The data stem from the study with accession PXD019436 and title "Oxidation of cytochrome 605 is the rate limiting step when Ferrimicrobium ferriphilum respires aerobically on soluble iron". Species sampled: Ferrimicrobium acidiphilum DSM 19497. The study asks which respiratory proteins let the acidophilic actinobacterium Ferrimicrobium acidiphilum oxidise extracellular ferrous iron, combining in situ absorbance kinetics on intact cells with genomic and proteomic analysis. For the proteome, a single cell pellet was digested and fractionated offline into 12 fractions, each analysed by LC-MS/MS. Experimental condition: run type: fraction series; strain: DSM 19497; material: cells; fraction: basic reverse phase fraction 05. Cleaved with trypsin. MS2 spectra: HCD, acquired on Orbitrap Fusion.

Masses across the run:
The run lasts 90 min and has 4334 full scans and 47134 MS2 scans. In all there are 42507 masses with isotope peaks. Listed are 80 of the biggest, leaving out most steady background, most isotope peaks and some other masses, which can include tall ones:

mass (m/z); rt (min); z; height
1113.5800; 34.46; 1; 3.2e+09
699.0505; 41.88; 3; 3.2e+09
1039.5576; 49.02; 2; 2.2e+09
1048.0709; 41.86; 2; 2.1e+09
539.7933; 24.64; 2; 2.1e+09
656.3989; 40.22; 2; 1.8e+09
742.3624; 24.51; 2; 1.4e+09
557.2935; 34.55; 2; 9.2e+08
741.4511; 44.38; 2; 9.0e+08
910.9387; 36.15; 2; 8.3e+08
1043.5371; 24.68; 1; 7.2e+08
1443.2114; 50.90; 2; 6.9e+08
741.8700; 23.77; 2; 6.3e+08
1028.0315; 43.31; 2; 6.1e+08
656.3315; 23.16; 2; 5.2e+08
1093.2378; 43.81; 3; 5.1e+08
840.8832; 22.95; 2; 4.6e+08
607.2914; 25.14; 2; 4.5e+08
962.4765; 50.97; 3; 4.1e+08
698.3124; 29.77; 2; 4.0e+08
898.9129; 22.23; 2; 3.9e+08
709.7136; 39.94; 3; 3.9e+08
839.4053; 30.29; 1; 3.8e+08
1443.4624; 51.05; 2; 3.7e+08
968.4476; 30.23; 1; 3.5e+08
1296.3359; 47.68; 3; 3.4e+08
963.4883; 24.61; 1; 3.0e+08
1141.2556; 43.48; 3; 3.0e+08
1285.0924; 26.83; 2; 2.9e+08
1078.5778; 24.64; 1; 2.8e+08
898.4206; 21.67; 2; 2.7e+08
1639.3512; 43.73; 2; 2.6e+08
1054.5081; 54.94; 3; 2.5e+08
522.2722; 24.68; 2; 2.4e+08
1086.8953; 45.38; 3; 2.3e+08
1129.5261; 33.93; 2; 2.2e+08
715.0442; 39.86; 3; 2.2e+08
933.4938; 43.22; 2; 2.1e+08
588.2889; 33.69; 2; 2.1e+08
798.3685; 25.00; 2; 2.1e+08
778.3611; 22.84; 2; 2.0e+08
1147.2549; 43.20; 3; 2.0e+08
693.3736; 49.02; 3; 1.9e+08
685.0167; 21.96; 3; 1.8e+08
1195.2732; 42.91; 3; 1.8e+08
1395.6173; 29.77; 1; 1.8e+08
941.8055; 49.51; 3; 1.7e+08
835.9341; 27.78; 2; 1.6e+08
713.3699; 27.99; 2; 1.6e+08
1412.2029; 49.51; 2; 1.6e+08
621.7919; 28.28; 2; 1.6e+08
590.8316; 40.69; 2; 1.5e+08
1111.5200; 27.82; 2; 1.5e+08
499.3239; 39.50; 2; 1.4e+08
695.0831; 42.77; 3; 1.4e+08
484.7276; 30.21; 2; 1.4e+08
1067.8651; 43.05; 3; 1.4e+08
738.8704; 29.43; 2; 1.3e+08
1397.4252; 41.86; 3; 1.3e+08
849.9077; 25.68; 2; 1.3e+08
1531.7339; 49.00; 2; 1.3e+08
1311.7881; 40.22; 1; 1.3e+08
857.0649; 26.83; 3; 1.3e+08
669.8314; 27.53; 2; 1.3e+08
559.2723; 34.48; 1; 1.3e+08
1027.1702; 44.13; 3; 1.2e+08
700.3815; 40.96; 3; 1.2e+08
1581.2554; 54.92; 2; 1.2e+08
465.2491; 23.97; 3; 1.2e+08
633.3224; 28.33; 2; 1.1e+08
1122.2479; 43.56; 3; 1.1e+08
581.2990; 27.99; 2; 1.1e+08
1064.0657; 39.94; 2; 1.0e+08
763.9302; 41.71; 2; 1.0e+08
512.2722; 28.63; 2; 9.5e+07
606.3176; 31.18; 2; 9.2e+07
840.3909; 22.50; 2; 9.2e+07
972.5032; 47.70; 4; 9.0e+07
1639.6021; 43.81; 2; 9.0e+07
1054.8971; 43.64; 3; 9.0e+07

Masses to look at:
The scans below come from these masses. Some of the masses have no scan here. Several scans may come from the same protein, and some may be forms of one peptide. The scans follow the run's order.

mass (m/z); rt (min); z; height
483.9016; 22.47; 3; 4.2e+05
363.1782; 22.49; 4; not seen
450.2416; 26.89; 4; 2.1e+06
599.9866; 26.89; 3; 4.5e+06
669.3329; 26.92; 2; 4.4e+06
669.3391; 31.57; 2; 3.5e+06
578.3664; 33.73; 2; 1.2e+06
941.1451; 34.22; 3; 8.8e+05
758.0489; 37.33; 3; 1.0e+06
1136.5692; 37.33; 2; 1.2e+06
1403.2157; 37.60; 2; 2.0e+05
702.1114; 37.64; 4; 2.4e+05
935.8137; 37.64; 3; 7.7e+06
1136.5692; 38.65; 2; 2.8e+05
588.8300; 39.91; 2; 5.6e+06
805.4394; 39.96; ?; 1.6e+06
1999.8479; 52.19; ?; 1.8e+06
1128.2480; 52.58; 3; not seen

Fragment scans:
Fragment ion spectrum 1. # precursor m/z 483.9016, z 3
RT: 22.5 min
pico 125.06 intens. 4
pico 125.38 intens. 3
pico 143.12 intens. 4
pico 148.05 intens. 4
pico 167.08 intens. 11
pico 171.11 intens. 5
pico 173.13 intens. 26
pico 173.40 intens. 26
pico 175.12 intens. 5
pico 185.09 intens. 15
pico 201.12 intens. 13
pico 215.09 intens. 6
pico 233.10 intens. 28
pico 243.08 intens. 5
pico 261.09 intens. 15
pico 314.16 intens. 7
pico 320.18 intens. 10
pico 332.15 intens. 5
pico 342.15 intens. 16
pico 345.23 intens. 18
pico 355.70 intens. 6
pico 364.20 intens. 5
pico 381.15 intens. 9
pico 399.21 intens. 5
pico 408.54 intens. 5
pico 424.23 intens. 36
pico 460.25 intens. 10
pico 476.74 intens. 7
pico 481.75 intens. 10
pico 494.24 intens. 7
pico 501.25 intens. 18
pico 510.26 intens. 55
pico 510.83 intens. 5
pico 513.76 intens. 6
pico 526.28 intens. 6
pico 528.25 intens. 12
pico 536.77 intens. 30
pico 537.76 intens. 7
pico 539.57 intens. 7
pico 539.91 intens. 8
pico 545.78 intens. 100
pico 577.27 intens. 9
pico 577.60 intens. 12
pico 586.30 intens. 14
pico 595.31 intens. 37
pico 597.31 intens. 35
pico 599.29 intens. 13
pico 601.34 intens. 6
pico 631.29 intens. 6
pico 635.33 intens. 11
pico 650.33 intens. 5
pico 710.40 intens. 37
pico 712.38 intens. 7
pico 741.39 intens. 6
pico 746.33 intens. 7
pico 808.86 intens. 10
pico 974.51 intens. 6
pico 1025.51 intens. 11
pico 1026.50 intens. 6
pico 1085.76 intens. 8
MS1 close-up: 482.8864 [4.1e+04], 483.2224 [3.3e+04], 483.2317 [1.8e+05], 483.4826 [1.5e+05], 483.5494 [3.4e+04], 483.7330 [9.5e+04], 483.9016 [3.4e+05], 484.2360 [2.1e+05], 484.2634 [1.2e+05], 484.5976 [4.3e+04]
Best match: EMVAGN(+0.98)HLHDIGR, 99%
From: Methionine aminopeptidase (map, A0A0D8FXP9)
Identified fragments: y1 +R = 175.12; y3 +IG = 345.23; y4 +D = 460.25; y5 +H = 597.31; y6 +L = 710.40; y6^2 = 355.70; y7^2 +H = 424.23; y8^2 +N(+0.98) = 481.75; y9^2 +G = 510.26; y10^2 +A = 545.78; y11^2 +V = 595.31; b2 +EM = 261.09; y9-H2O^2 = 501.25; y10-H2O^2 = 536.77; y11-H2O^2 = 586.30; b2-H2O = 243.08; b3-H2O = 342.15; a2 = 233.10; internal VA-CO = 143.12; internal VA = 171.11; internal AGN(+0.98)H = 381.15

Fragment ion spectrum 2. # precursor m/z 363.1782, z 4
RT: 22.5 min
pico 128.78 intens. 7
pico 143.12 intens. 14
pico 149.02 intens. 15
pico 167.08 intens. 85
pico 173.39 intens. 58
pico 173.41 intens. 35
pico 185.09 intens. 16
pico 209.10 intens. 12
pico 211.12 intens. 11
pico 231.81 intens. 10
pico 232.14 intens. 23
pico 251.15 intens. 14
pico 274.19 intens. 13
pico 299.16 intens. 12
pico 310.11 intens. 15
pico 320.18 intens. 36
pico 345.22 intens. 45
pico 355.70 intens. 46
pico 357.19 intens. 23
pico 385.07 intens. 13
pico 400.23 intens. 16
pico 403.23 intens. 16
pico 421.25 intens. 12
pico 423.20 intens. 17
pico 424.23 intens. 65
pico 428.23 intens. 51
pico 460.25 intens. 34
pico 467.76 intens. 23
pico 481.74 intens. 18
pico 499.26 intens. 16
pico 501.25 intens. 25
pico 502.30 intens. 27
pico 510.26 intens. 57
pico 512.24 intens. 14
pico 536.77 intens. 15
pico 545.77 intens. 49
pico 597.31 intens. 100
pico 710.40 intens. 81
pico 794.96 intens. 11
The same neutral mass as scan 1, in a different charge state and at about the same time. Recurring here: that scan's y4, y5, y6, y6^2, y7^2, y8^2, y9^2 and y10^2.
Best match: EMVAGN(+0.98)HLHDIGR, 98%
From: Methionine aminopeptidase (map, A0A0D8FXP9)
Identified fragments: y2 +GR = 232.14; y3 +I = 345.22; y4 +D = 460.25; y5 +H = 597.31; y5^2 = 299.16; y6 +L = 710.40; y6^2 = 355.70; y7^2 +H = 424.23; y8^2 +N(+0.98) = 481.74; y9^2 +G = 510.26; y10^2 +A = 545.77; y9-H2O^2 = 501.25; y10-H2O^2 = 536.77; internal HL = 251.15; internal GN(+0.98)H = 310.11; internal GN(+0.98)HL = 423.20

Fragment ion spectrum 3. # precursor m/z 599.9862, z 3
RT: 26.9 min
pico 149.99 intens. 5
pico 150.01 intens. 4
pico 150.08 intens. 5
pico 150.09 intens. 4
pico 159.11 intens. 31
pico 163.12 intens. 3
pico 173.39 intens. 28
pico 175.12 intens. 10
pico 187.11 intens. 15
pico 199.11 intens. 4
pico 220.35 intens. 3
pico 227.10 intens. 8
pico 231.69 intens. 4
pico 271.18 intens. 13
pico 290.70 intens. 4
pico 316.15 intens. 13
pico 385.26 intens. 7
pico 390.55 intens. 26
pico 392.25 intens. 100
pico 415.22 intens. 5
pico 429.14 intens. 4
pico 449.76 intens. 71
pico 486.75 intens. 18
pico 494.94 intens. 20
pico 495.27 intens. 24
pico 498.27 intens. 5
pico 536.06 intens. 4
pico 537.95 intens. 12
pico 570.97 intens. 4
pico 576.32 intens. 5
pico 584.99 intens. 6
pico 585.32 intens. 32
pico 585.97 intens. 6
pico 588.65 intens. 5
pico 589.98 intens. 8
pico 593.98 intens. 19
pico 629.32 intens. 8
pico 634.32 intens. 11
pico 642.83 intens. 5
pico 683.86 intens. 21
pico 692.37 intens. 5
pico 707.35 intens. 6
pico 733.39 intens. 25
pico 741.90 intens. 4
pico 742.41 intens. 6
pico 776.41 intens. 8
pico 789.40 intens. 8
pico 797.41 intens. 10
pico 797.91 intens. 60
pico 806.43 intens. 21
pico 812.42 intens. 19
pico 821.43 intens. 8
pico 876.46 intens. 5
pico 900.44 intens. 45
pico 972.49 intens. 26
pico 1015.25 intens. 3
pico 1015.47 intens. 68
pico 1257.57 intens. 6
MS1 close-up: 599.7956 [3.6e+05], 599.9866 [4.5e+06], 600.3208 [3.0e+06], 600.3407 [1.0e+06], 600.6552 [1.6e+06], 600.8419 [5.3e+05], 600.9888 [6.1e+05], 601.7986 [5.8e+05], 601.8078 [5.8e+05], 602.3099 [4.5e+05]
Best match: SVQ(+0.98)VVDRDDLERPLR, 99%
From: Polyketide cyclase / dehydrase and lipid transport (FEAC_02840, A0A0D8FYV1)
Identified fragments: y1 +R = 175.12; y3 +PL = 385.26; y4^2 +R = 271.18; y6^2 +LE = 392.25; y7^2 +D = 449.76; y9^2 +RD = 585.32; y10^2 +D = 642.83; y11^2 +V = 692.37; y12^2 +V = 741.90; y12^3 = 494.94; y13^2 +Q(+0.98) = 806.43; y13^3 = 537.95; y14^3 +V = 570.97; b2 +SV = 187.11; b3 +Q(+0.98) = 316.15; b4 +V = 415.22; b6 +VD = 629.32; b8 +RD = 900.44; b9 +D = 1015.47; b12^2 +LER = 707.35; b14^2 +PL = 812.42; y8-H2O^2 = 498.27; y9-H2O^2 = 576.32; y10-NH3^2 = 634.32; y11-NH3^2 = 683.86; y12-NH3^2 = 733.39; y13-H2O^2 = 797.41; y13-NH3^2 = 797.91; a2 = 159.11; parent-H2O^3 = 593.98; y12^3 13C = 495.27

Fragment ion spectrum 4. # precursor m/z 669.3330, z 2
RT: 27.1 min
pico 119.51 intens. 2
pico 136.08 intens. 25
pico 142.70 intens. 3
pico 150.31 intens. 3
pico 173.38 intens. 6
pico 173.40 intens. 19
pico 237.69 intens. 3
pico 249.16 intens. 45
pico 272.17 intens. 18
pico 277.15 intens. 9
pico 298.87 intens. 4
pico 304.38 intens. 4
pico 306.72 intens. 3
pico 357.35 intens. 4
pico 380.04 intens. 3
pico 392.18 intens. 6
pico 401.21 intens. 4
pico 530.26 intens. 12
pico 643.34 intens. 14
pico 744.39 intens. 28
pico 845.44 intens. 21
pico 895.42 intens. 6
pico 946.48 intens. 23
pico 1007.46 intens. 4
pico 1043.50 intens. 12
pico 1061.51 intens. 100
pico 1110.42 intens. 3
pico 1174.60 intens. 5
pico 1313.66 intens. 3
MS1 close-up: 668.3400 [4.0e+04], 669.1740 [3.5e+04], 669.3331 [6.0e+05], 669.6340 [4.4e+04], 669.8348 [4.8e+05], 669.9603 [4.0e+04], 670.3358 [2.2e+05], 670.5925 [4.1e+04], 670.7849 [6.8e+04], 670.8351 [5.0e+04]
Best match: YIDTTTIEEPR, 99%
From: DoxX (FEAC_16260, A0A0D8FUB3)
Identified fragments: y2 +PR = 272.17; y3 +E = 401.21; y4 +E = 530.26; y5 +I = 643.34; y6 +T = 744.39; y7 +T = 845.44; y8 +T = 946.48; y9 +D = 1061.51; y10 +I = 1174.60; b2 +YI = 277.15; b3 +D = 392.18; y9-H2O = 1043.50; a2 = 249.16; Y immonium = 136.08

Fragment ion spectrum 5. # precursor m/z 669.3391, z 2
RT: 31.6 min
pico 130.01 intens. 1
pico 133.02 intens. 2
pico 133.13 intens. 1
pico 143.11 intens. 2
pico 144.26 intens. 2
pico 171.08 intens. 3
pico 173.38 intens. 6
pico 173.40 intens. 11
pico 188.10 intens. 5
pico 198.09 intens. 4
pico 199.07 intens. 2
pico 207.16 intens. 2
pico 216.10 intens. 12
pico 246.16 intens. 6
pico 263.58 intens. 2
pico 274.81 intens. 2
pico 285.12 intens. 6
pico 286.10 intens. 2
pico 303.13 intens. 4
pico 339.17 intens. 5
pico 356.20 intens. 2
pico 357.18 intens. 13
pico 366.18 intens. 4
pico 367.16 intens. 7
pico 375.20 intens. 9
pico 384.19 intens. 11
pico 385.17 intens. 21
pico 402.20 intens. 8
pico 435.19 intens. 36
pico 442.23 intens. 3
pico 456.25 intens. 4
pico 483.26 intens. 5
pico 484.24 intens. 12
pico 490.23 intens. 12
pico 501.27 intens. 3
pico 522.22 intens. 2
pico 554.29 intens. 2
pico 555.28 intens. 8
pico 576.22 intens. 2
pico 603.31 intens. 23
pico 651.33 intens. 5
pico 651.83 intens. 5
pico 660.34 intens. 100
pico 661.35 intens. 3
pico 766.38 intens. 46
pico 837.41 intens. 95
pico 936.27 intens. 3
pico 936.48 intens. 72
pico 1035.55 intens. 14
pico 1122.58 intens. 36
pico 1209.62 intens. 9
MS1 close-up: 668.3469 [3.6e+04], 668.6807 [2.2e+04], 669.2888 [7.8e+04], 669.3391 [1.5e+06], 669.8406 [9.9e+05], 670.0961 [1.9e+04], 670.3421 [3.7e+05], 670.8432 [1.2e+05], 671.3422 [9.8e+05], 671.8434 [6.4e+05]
Best match: QSSVVAYIDEAR, 99%
From: Dihydrolipoyllysine-residue acetyltransferase component of pyruvate dehydrogenase complex (pdhC1, A0A0D8FWS1)
Identified fragments: y2 +AR = 246.16; y3 +E = 375.20; y4 +D = 490.23; y5 +I = 603.31; y6 +Y = 766.38; y7 +A = 837.41; y8 +V = 936.48; y9 +V = 1035.55; y10 +S = 1122.58; y11 +S = 1209.62; b2 +QS = 216.10; b3 +S = 303.13; b4 +V = 402.20; b5 +V = 501.27; b2-H2O = 198.09; b2-NH3 = 199.07; b3-H2O = 285.12; b3-NH3 = 286.10; b4-H2O = 384.19; b4-NH3 = 385.17; b5-H2O = 483.26; b5-NH3 = 484.24; b6-H2O = 554.29; b6-NH3 = 555.28; a2 = 188.10; parent-H2O^2 = 660.34

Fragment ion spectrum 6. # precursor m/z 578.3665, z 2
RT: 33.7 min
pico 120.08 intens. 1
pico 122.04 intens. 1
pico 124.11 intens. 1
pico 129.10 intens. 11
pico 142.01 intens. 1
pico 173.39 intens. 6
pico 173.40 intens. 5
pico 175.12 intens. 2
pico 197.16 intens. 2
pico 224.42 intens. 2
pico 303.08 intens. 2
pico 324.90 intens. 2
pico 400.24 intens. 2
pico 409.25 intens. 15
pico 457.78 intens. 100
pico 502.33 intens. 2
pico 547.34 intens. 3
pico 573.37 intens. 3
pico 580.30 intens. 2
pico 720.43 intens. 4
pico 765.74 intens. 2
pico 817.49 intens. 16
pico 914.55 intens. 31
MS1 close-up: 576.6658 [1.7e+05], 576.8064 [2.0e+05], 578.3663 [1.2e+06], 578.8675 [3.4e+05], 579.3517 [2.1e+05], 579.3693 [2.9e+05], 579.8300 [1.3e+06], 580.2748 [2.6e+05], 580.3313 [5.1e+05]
Best match: KIPPFATLIR, 99%
From: Uncharacterized protein (FEAC_13990, A0A0D8FX99)
Identified fragments: y1 +R = 175.12; y4 +TLI = 502.33; y5 +A = 573.37; y6 +F = 720.43; y7 +P = 817.49; y7^2 = 409.25; y8 +P = 914.55; y8^2 = 457.78; y7-H2O^2 = 400.24; F immonium = 120.08

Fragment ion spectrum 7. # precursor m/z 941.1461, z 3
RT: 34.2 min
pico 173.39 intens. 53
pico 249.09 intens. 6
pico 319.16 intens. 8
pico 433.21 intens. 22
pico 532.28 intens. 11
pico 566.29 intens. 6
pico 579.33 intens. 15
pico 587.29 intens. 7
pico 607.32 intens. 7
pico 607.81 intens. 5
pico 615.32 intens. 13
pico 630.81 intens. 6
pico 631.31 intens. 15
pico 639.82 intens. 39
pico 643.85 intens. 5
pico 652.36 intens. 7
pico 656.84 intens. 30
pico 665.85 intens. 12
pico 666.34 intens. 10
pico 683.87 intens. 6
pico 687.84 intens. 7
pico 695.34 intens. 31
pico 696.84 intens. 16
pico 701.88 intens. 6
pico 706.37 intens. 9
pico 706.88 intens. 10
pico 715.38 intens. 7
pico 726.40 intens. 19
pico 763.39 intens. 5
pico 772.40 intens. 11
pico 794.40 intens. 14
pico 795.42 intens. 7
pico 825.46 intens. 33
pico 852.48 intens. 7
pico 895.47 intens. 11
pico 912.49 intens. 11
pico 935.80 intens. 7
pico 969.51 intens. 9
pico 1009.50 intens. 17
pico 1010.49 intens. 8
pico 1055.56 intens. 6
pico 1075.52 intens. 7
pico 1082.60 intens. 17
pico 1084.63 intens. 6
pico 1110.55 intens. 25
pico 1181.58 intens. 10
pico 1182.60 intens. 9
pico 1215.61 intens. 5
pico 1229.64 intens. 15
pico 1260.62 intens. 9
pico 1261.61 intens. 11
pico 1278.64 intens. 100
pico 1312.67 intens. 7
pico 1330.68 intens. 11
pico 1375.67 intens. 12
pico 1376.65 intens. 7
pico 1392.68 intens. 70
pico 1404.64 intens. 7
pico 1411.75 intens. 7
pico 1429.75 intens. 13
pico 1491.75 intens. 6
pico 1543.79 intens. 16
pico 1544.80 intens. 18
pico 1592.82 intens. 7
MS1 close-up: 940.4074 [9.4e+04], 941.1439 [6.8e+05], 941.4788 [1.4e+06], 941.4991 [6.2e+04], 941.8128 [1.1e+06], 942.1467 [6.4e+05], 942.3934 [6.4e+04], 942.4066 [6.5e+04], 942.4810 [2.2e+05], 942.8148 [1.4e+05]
Best match: VTHQLFVSGLM(+15.99)TVNPATNTVYVNN(+0.98)GK, 95%
From: YncE family protein (FEAC_11740, A0A0D8FUT1)
Identified fragments: y3 +N(+0.98)GK = 319.16; y4 +N = 433.21; y5 +V = 532.28; y6 +Y = 695.34; y7 +V = 794.40; y8 +T = 895.47; y9 +N = 1009.50; y10 +T = 1110.55; y11 +A = 1181.58; y12 +P = 1278.64; y12^2 = 639.82; y13 +N = 1392.68; y13^2 = 696.84; y14 +V = 1491.75; y15 +T = 1592.82; b5 = 579.33; b6 +F = 726.40; b7 +V = 825.46; b8 +S = 912.49; b9 +G = 969.51; b10 +L = 1082.60; b11 +M(+15.99) = 1229.64; b11^2 = 615.32; b12 +T = 1330.68; b12^2 = 665.85; b13 +V = 1429.75; b13^2 = 715.38; b14 +N = 1543.79; b14^2 = 772.40; y12-H2O = 1260.62; y12-NH3 = 1261.61; y12-H2O^2 = 630.81; y12-NH3^2 = 631.31; y13-NH3 = 1375.67; y13-H2O^2 = 687.84; b12-H2O = 1312.67; b12-H2O^2 = 656.84; b13-H2O = 1411.75; b13-H2O^2 = 706.37; b13-NH3^2 = 706.88; b14-H2O^2 = 763.39; internal M(+15.99)T = 249.09; b14 13C = 1544.80

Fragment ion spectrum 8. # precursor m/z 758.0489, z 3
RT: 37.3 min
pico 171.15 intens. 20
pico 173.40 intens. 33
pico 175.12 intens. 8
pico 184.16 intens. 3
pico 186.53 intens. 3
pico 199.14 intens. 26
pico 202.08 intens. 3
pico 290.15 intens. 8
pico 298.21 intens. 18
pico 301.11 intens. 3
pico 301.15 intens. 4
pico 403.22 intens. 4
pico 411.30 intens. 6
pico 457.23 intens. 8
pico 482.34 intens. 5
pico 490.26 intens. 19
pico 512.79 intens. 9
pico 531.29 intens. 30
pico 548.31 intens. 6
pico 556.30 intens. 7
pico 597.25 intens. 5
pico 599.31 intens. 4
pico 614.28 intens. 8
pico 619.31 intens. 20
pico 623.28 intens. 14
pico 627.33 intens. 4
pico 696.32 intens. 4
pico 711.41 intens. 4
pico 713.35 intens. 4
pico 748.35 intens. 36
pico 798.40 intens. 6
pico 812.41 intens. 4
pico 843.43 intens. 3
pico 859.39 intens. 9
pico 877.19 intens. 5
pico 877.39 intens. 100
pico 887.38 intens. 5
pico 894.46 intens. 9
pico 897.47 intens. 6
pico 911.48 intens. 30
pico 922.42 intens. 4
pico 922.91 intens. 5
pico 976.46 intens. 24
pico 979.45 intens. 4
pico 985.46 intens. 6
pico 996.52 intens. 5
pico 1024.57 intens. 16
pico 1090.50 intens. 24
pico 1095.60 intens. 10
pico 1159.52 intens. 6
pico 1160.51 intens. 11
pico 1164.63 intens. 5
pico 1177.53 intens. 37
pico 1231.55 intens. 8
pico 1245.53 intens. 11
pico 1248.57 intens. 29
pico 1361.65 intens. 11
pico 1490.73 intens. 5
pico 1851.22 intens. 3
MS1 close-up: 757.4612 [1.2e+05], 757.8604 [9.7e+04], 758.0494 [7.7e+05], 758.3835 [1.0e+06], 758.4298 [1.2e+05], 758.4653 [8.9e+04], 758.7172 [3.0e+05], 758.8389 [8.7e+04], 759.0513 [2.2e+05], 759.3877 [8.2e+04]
Best match: VVVLANDAELASNVEQ(+0.98)ESLDR, 99%
From: ATP synthase epsilon chain (atpC, A0A0D8FWQ8)
Identified fragments: y1 +R = 175.12; y2 +D = 290.15; y4 +SL = 490.26; y5 +E = 619.31; y6 +Q(+0.98) = 748.35; y7 +E = 877.39; y8 +V = 976.46; y9 +N = 1090.50; y10 +S = 1177.53; y11 +A = 1248.57; y12 +L = 1361.65; b2 +VV = 199.14; b3 +V = 298.21; b4 +L = 411.30; b5 +A = 482.34; b7 +ND = 711.41; b9 +AE = 911.48; b10 +L = 1024.57; b11 +A = 1095.60; y5-H2O^2 = 301.15; y7-H2O = 859.39; y10-H2O = 1159.52; y10-NH3 = 1160.51; y11-NH3 = 1231.55; y16-NH3^2 = 887.38; y17-H2O^2 = 922.42; y17-NH3^2 = 922.91; y18-NH3^2 = 979.45; b9-NH3 = 894.46; b12-H2O = 1164.63; a2 = 171.15; internal SN = 202.08; internal AND = 301.11

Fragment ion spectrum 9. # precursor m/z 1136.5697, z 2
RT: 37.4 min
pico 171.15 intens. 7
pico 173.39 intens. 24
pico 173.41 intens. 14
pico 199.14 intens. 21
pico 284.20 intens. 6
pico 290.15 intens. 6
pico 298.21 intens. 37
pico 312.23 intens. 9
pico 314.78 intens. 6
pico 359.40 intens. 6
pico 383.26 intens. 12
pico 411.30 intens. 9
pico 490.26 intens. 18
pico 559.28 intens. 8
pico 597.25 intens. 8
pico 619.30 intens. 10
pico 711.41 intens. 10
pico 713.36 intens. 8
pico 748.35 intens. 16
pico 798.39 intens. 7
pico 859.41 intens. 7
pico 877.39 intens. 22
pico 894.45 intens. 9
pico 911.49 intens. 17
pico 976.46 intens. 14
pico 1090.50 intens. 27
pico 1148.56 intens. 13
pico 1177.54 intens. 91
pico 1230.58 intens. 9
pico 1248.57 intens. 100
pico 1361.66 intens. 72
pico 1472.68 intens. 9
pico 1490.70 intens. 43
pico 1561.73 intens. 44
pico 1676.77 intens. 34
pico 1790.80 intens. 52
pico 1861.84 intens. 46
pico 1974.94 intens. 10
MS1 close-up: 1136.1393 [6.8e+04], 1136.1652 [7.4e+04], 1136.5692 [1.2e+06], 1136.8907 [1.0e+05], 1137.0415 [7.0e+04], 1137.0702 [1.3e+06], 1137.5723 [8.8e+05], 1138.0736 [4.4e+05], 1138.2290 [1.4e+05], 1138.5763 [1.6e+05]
The same neutral mass as scan 8, at another charge and at about the same time. The peaks in common include scan 8's y5, y6, y7, y8, y9, y10, y11 and y12.
Best match: VVVLANDAELASNVEQ(+0.98)ESLDR, 99%
From: ATP synthase epsilon chain (atpC, A0A0D8FWQ8)
Identified fragments: y2 +DR = 290.15; y4 +SL = 490.26; y5 +E = 619.30; y6 +Q(+0.98) = 748.35; y7 +E = 877.39; y8 +V = 976.46; y9 +N = 1090.50; y10 +S = 1177.54; y11 +A = 1248.57; y12 +L = 1361.66; y13 +E = 1490.70; y14 +A = 1561.73; y15 +D = 1676.77; y16 +N = 1790.80; y17 +A = 1861.84; y18 +L = 1974.94; b2 +VV = 199.14; b3 +V = 298.21; b4 +L = 411.30; b7 +AND = 711.41; b9 +AE = 911.49; y13-H2O = 1472.68; b9-NH3 = 894.45; a2 = 171.15; internal VLA = 284.20; internal VVL = 312.23; internal VVLA = 383.26

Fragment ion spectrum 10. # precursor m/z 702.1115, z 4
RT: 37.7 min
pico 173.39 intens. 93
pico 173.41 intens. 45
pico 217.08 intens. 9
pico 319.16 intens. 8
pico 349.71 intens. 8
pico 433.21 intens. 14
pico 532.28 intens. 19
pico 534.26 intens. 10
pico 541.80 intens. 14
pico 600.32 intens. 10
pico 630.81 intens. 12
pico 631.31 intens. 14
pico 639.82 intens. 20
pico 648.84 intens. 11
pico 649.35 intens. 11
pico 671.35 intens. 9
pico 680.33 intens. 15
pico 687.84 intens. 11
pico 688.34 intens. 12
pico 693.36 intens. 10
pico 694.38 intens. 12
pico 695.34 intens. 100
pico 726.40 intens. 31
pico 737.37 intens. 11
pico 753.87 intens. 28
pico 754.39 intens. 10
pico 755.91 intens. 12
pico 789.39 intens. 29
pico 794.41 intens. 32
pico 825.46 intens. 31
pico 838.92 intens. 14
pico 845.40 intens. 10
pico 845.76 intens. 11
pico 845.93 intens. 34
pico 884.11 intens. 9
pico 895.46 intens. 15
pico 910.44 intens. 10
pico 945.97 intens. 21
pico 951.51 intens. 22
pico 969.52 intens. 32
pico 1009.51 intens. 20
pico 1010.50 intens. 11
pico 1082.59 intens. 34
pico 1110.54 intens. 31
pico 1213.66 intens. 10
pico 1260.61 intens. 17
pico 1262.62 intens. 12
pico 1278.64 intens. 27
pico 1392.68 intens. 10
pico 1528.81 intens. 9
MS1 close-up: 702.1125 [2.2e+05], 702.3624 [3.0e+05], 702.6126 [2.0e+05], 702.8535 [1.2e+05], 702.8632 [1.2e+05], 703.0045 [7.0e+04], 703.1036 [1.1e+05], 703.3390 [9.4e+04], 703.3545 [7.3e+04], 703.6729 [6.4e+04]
Against scan 7, this peptide measures about 16.00 Da lighter. Recurring here: scan 7's y6, y7, y8, y9, y10, y12, y12^2 and y13. Moved by the same mass: scan 7's b11 to 1213.66.
Best match: VTHQLFVSGLMTVNPATNTVYVNN(+0.98)GK, 95%
From: YncE family protein (FEAC_11740, A0A0D8FUT1)
Identified fragments: y3 +N(+0.98)GK = 319.16; y4 +N = 433.21; y5 +V = 532.28; y6 +Y = 695.34; y7 +V = 794.41; y8 +T = 895.46; y9 +N = 1009.51; y10 +T = 1110.54; y12 +PA = 1278.64; y12^2 = 639.82; y13 +N = 1392.68; b6 = 726.40; b7 +V = 825.46; b9 +SG = 969.52; b10 +L = 1082.59; b10^2 = 541.80; b11 +M = 1213.66; y12-H2O = 1260.61; y12-H2O^2 = 630.81; y12-NH3^2 = 631.31; y13-H2O^2 = 687.84; y13-NH3^2 = 688.34; y14-H2O^2 = 737.37; y17-NH3^2 = 910.44; b9-H2O = 951.51; b12-H2O^2 = 648.84; b12-NH3^2 = 649.35; b14-NH3^2 = 755.91

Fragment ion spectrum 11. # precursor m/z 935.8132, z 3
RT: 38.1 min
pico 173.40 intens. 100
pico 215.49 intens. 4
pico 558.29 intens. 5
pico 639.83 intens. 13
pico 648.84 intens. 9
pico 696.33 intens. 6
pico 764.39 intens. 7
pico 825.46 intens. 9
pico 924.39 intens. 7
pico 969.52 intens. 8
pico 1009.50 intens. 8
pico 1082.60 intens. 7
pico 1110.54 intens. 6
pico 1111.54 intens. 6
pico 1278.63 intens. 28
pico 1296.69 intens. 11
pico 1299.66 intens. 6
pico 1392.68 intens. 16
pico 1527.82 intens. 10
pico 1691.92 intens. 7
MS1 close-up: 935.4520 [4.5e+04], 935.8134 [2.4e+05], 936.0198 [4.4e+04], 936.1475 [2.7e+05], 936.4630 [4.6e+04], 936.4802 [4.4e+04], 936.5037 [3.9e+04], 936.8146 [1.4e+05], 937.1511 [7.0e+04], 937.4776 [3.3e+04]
Same neutral mass as scan 10, at another charge and at about the same time. Recurring here: that scan's b7, b9, b10, y9, y10, y12, y12^2 and y13.
Best match: VTHQLFVSGLMTVNPATNTVYVNN(+0.98)GK, 60%; else VTHQLFVSGLMTVNPATN(+0.98)TVYVNNGK, 15%; else VTHQLFVSGLMTVNPATNTVYVN(+0.98)NGK, 10%
From: YncE family protein (FEAC_11740, A0A0D8FUT1)
Identified fragments (first sequence): y9 = 1009.50; y10 +T = 1110.54; y12 +PA = 1278.63; y12^2 = 639.83; y13 +N = 1392.68; b7 = 825.46; b9 +SG = 969.52; b10 +L = 1082.60; b14 = 1527.82; b14^2 = 764.39; b12-H2O = 1296.69; b12-H2O^2 = 648.84; y10 13C = 1111.54

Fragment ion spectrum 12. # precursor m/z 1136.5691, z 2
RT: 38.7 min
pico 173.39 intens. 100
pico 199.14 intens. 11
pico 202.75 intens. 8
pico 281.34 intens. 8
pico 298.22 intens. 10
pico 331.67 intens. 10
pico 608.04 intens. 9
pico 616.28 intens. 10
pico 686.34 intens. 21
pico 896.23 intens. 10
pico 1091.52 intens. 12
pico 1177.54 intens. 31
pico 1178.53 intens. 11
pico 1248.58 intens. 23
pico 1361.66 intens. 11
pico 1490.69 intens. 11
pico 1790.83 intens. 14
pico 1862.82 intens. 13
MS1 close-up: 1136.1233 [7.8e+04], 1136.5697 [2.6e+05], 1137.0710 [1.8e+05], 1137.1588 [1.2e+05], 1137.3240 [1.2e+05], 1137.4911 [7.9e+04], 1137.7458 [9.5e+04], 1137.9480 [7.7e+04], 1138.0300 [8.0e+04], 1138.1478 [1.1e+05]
Best match: VVVLANDAELASNVEQ(+0.98)ESLDR, 50%; else VVVLANDAELASN(+0.98)VEQESLDR, 35%
From: ATP synthase epsilon chain (atpC, A0A0D8FWQ8)
Identified fragments (first sequence): y10 = 1177.54; y11 +A = 1248.58; y12 +L = 1361.66; y13 +E = 1490.69; y16 +NDA = 1790.83; b2 +VV = 199.14; b3 +V = 298.22; y11-NH3^2 = 616.28

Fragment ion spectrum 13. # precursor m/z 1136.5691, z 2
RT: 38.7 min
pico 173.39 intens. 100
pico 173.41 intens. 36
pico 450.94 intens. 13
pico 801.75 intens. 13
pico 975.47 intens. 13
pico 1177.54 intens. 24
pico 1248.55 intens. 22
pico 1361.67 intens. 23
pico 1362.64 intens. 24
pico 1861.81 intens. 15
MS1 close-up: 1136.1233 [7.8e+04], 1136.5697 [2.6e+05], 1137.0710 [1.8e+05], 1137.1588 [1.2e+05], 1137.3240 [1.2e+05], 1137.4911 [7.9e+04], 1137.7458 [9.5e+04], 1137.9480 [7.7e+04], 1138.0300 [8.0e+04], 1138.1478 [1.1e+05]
The same precursor as scan 9. A modification may sit on another residue here, which would move the fragments between the two sites. The peaks in common include scan 9's y10, y11, y12 and y17.
Best match: VVVLANDAELASN(+0.98)VEQESLDR, 85%
From: ATP synthase epsilon chain (atpC, A0A0D8FWQ8)
Identified fragments: y8 = 975.47; y10 +SN(+0.98) = 1177.54; y11 +A = 1248.55; y12 +L = 1361.67; y17 = 1861.81

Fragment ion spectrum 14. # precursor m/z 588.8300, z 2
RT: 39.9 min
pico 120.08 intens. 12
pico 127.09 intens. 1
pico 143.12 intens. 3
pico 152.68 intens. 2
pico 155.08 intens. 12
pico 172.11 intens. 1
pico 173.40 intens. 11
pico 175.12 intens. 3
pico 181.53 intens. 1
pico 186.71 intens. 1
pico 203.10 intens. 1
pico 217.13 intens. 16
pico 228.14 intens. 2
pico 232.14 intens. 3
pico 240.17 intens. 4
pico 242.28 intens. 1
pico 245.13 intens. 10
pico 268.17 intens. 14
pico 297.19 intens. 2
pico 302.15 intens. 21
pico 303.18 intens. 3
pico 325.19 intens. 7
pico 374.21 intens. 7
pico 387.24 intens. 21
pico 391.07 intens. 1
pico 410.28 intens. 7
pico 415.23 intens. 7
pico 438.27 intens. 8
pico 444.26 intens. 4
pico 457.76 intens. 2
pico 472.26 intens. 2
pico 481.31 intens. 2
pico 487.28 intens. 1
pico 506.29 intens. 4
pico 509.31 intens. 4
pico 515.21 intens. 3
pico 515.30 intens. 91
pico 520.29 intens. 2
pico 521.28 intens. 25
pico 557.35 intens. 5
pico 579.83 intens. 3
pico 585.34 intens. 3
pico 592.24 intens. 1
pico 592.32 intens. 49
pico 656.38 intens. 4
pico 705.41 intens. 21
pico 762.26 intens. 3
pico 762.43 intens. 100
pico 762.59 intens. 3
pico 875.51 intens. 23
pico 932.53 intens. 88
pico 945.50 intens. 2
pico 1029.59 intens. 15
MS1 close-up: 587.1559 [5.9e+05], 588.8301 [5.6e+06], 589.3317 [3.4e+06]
Best match: FPGLGLAFAAGR, 99%
From: 1-deoxy-D-xylulose 5-phosphate reductoisomerase (dxr, A0A0D8FWS6)
Identified fragments: y1 +R = 175.12; y2 +G = 232.14; y3 +A = 303.18; y4 +A = 374.21; y5 +F = 521.28; y6 +A = 592.32; y7 +L = 705.41; y8 +G = 762.43; y9 +L = 875.51; y10 +G = 932.53; y11 +P = 1029.59; y11^2 = 515.30; b2 +FP = 245.13; b3 +G = 302.15; b4 +L = 415.23; b5 +G = 472.26; b6 +L = 585.34; b7 +A = 656.38; a2 = 217.13; a4 = 387.24; a5 = 444.26; a6 = 557.35; parent-H2O^2 = 579.83; internal PG-CO = 127.09; internal PG = 155.08; internal GLG = 228.14; internal PGL = 268.17; internal PGLG = 325.19; internal PGLGL = 438.27; internal PGLGLA = 509.31; F immonium = 120.08

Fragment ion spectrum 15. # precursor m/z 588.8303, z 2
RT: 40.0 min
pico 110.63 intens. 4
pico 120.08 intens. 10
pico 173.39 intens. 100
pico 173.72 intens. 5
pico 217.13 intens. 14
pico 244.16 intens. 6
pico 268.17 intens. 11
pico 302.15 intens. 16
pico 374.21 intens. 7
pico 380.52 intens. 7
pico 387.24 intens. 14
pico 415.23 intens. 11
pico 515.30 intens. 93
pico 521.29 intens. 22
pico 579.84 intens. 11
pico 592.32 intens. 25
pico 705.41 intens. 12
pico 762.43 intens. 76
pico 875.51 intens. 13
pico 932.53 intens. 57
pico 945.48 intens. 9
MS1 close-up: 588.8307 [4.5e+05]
Same precursor as scan 14 and at about the same time. Recurring here: scan 14's y4, y5, y6, y7, y8, y9, y10 and y11^2.
Best match: FPGLGLAFAAGR, 99%
From: 1-deoxy-D-xylulose 5-phosphate reductoisomerase (dxr, A0A0D8FWS6)
Identified fragments: y4 = 374.21; y5 +F = 521.29; y6 +A = 592.32; y7 +L = 705.41; y8 +G = 762.43; y9 +L = 875.51; y10 +G = 932.53; y11^2 +P = 515.30; b3 +FPG = 302.15; b4 +L = 415.23; a2 = 217.13; a4 = 387.24; internal PGL = 268.17; F immonium = 120.08

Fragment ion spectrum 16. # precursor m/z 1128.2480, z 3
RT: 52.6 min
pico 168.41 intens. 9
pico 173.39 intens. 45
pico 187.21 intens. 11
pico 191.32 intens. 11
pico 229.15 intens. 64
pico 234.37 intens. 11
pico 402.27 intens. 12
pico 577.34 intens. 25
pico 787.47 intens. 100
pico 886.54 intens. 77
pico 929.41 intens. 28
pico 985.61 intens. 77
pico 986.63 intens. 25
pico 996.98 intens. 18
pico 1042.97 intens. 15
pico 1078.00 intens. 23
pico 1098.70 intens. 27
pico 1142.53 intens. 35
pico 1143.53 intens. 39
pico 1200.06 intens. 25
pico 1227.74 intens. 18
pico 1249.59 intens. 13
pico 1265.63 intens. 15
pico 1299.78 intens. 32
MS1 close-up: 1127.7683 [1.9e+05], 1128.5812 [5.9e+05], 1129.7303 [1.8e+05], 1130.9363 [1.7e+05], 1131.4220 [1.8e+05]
Best match: YTFEQGANESTHVTYELLAELVVPLPSFVK isolated at M+1, 60%
From: Polyketide cyclase / dehydrase and lipid transport (FEAC_02840, A0A0D8FYV1), if the peptide is right
Identified fragments: y5 = 577.34; y7 +PL = 787.47; y8 +V = 886.54; y9 +V = 985.61; y10 +L = 1098.70; y11 +E = 1227.74; b16^2 = 929.41; b19^2 +LLA = 1078.00; b20^2 +E = 1142.53; y2-NH3 = 229.15

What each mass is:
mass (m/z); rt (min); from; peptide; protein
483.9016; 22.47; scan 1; EMVAGN(+0.98)HLHDIGR; map
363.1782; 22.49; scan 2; EMVAGN(+0.98)HLHDIGR; map
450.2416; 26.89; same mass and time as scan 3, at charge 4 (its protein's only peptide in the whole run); SVQ(+0.98)VVDRDDLERPLR; Polyketide cyclase / dehydrase and lipid transport (A0A0D8FYV1) (rests on one peptide)
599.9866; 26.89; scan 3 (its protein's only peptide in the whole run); SVQ(+0.98)VVDRDDLERPLR; Polyketide cyclase / dehydrase and lipid transport (A0A0D8FYV1) (rests on one peptide)
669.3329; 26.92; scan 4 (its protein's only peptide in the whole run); YIDTTTIEEPR; DoxX (A0A0D8FUB3) (rests on one peptide)
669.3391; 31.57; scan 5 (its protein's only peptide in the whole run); QSSVVAYIDEAR; pdhC1 (rests on one peptide)
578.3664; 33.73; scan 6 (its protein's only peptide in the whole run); KIPPFATLIR; Uncharacterized protein (A0A0D8FX99) (rests on one peptide)
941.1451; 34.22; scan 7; VTHQLFVSGLM(+15.99)TVNPATNTVYVNN(+0.98)GK; YncE family protein (A0A0D8FUT1)
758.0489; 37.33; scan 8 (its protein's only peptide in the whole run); VVVLANDAELASNVEQ(+0.98)ESLDR; atpC (rests on one peptide)
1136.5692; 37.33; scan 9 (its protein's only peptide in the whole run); VVVLANDAELASNVEQ(+0.98)ESLDR; atpC (rests on one peptide)
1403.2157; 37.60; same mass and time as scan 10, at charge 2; VTHQLFVSGLMTVNPATNTVYVNN(+0.98)GK; YncE family protein (A0A0D8FUT1)
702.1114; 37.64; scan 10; VTHQLFVSGLMTVNPATNTVYVNN(+0.98)GK; YncE family protein (A0A0D8FUT1)
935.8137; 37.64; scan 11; VTHQLFVSGLMTVNPATNTVYVNN(+0.98)GK (site uncertain); YncE family protein (A0A0D8FUT1)
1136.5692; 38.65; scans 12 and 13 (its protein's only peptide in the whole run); VVVLANDAELASN(+0.98)VEQESLDR; atpC (rests on one peptide)
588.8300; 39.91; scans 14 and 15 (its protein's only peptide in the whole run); FPGLGLAFAAGR; dxr (rests on one peptide)
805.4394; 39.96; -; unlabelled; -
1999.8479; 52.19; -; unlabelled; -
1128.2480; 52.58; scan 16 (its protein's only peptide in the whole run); YTFEQGANESTHVTYELLAELVVPLPSFVK isolated at M+1 (uncertain); Polyketide cyclase / dehydrase and lipid transport (A0A0D8FYV1), if the peptide is right (rests on one peptide)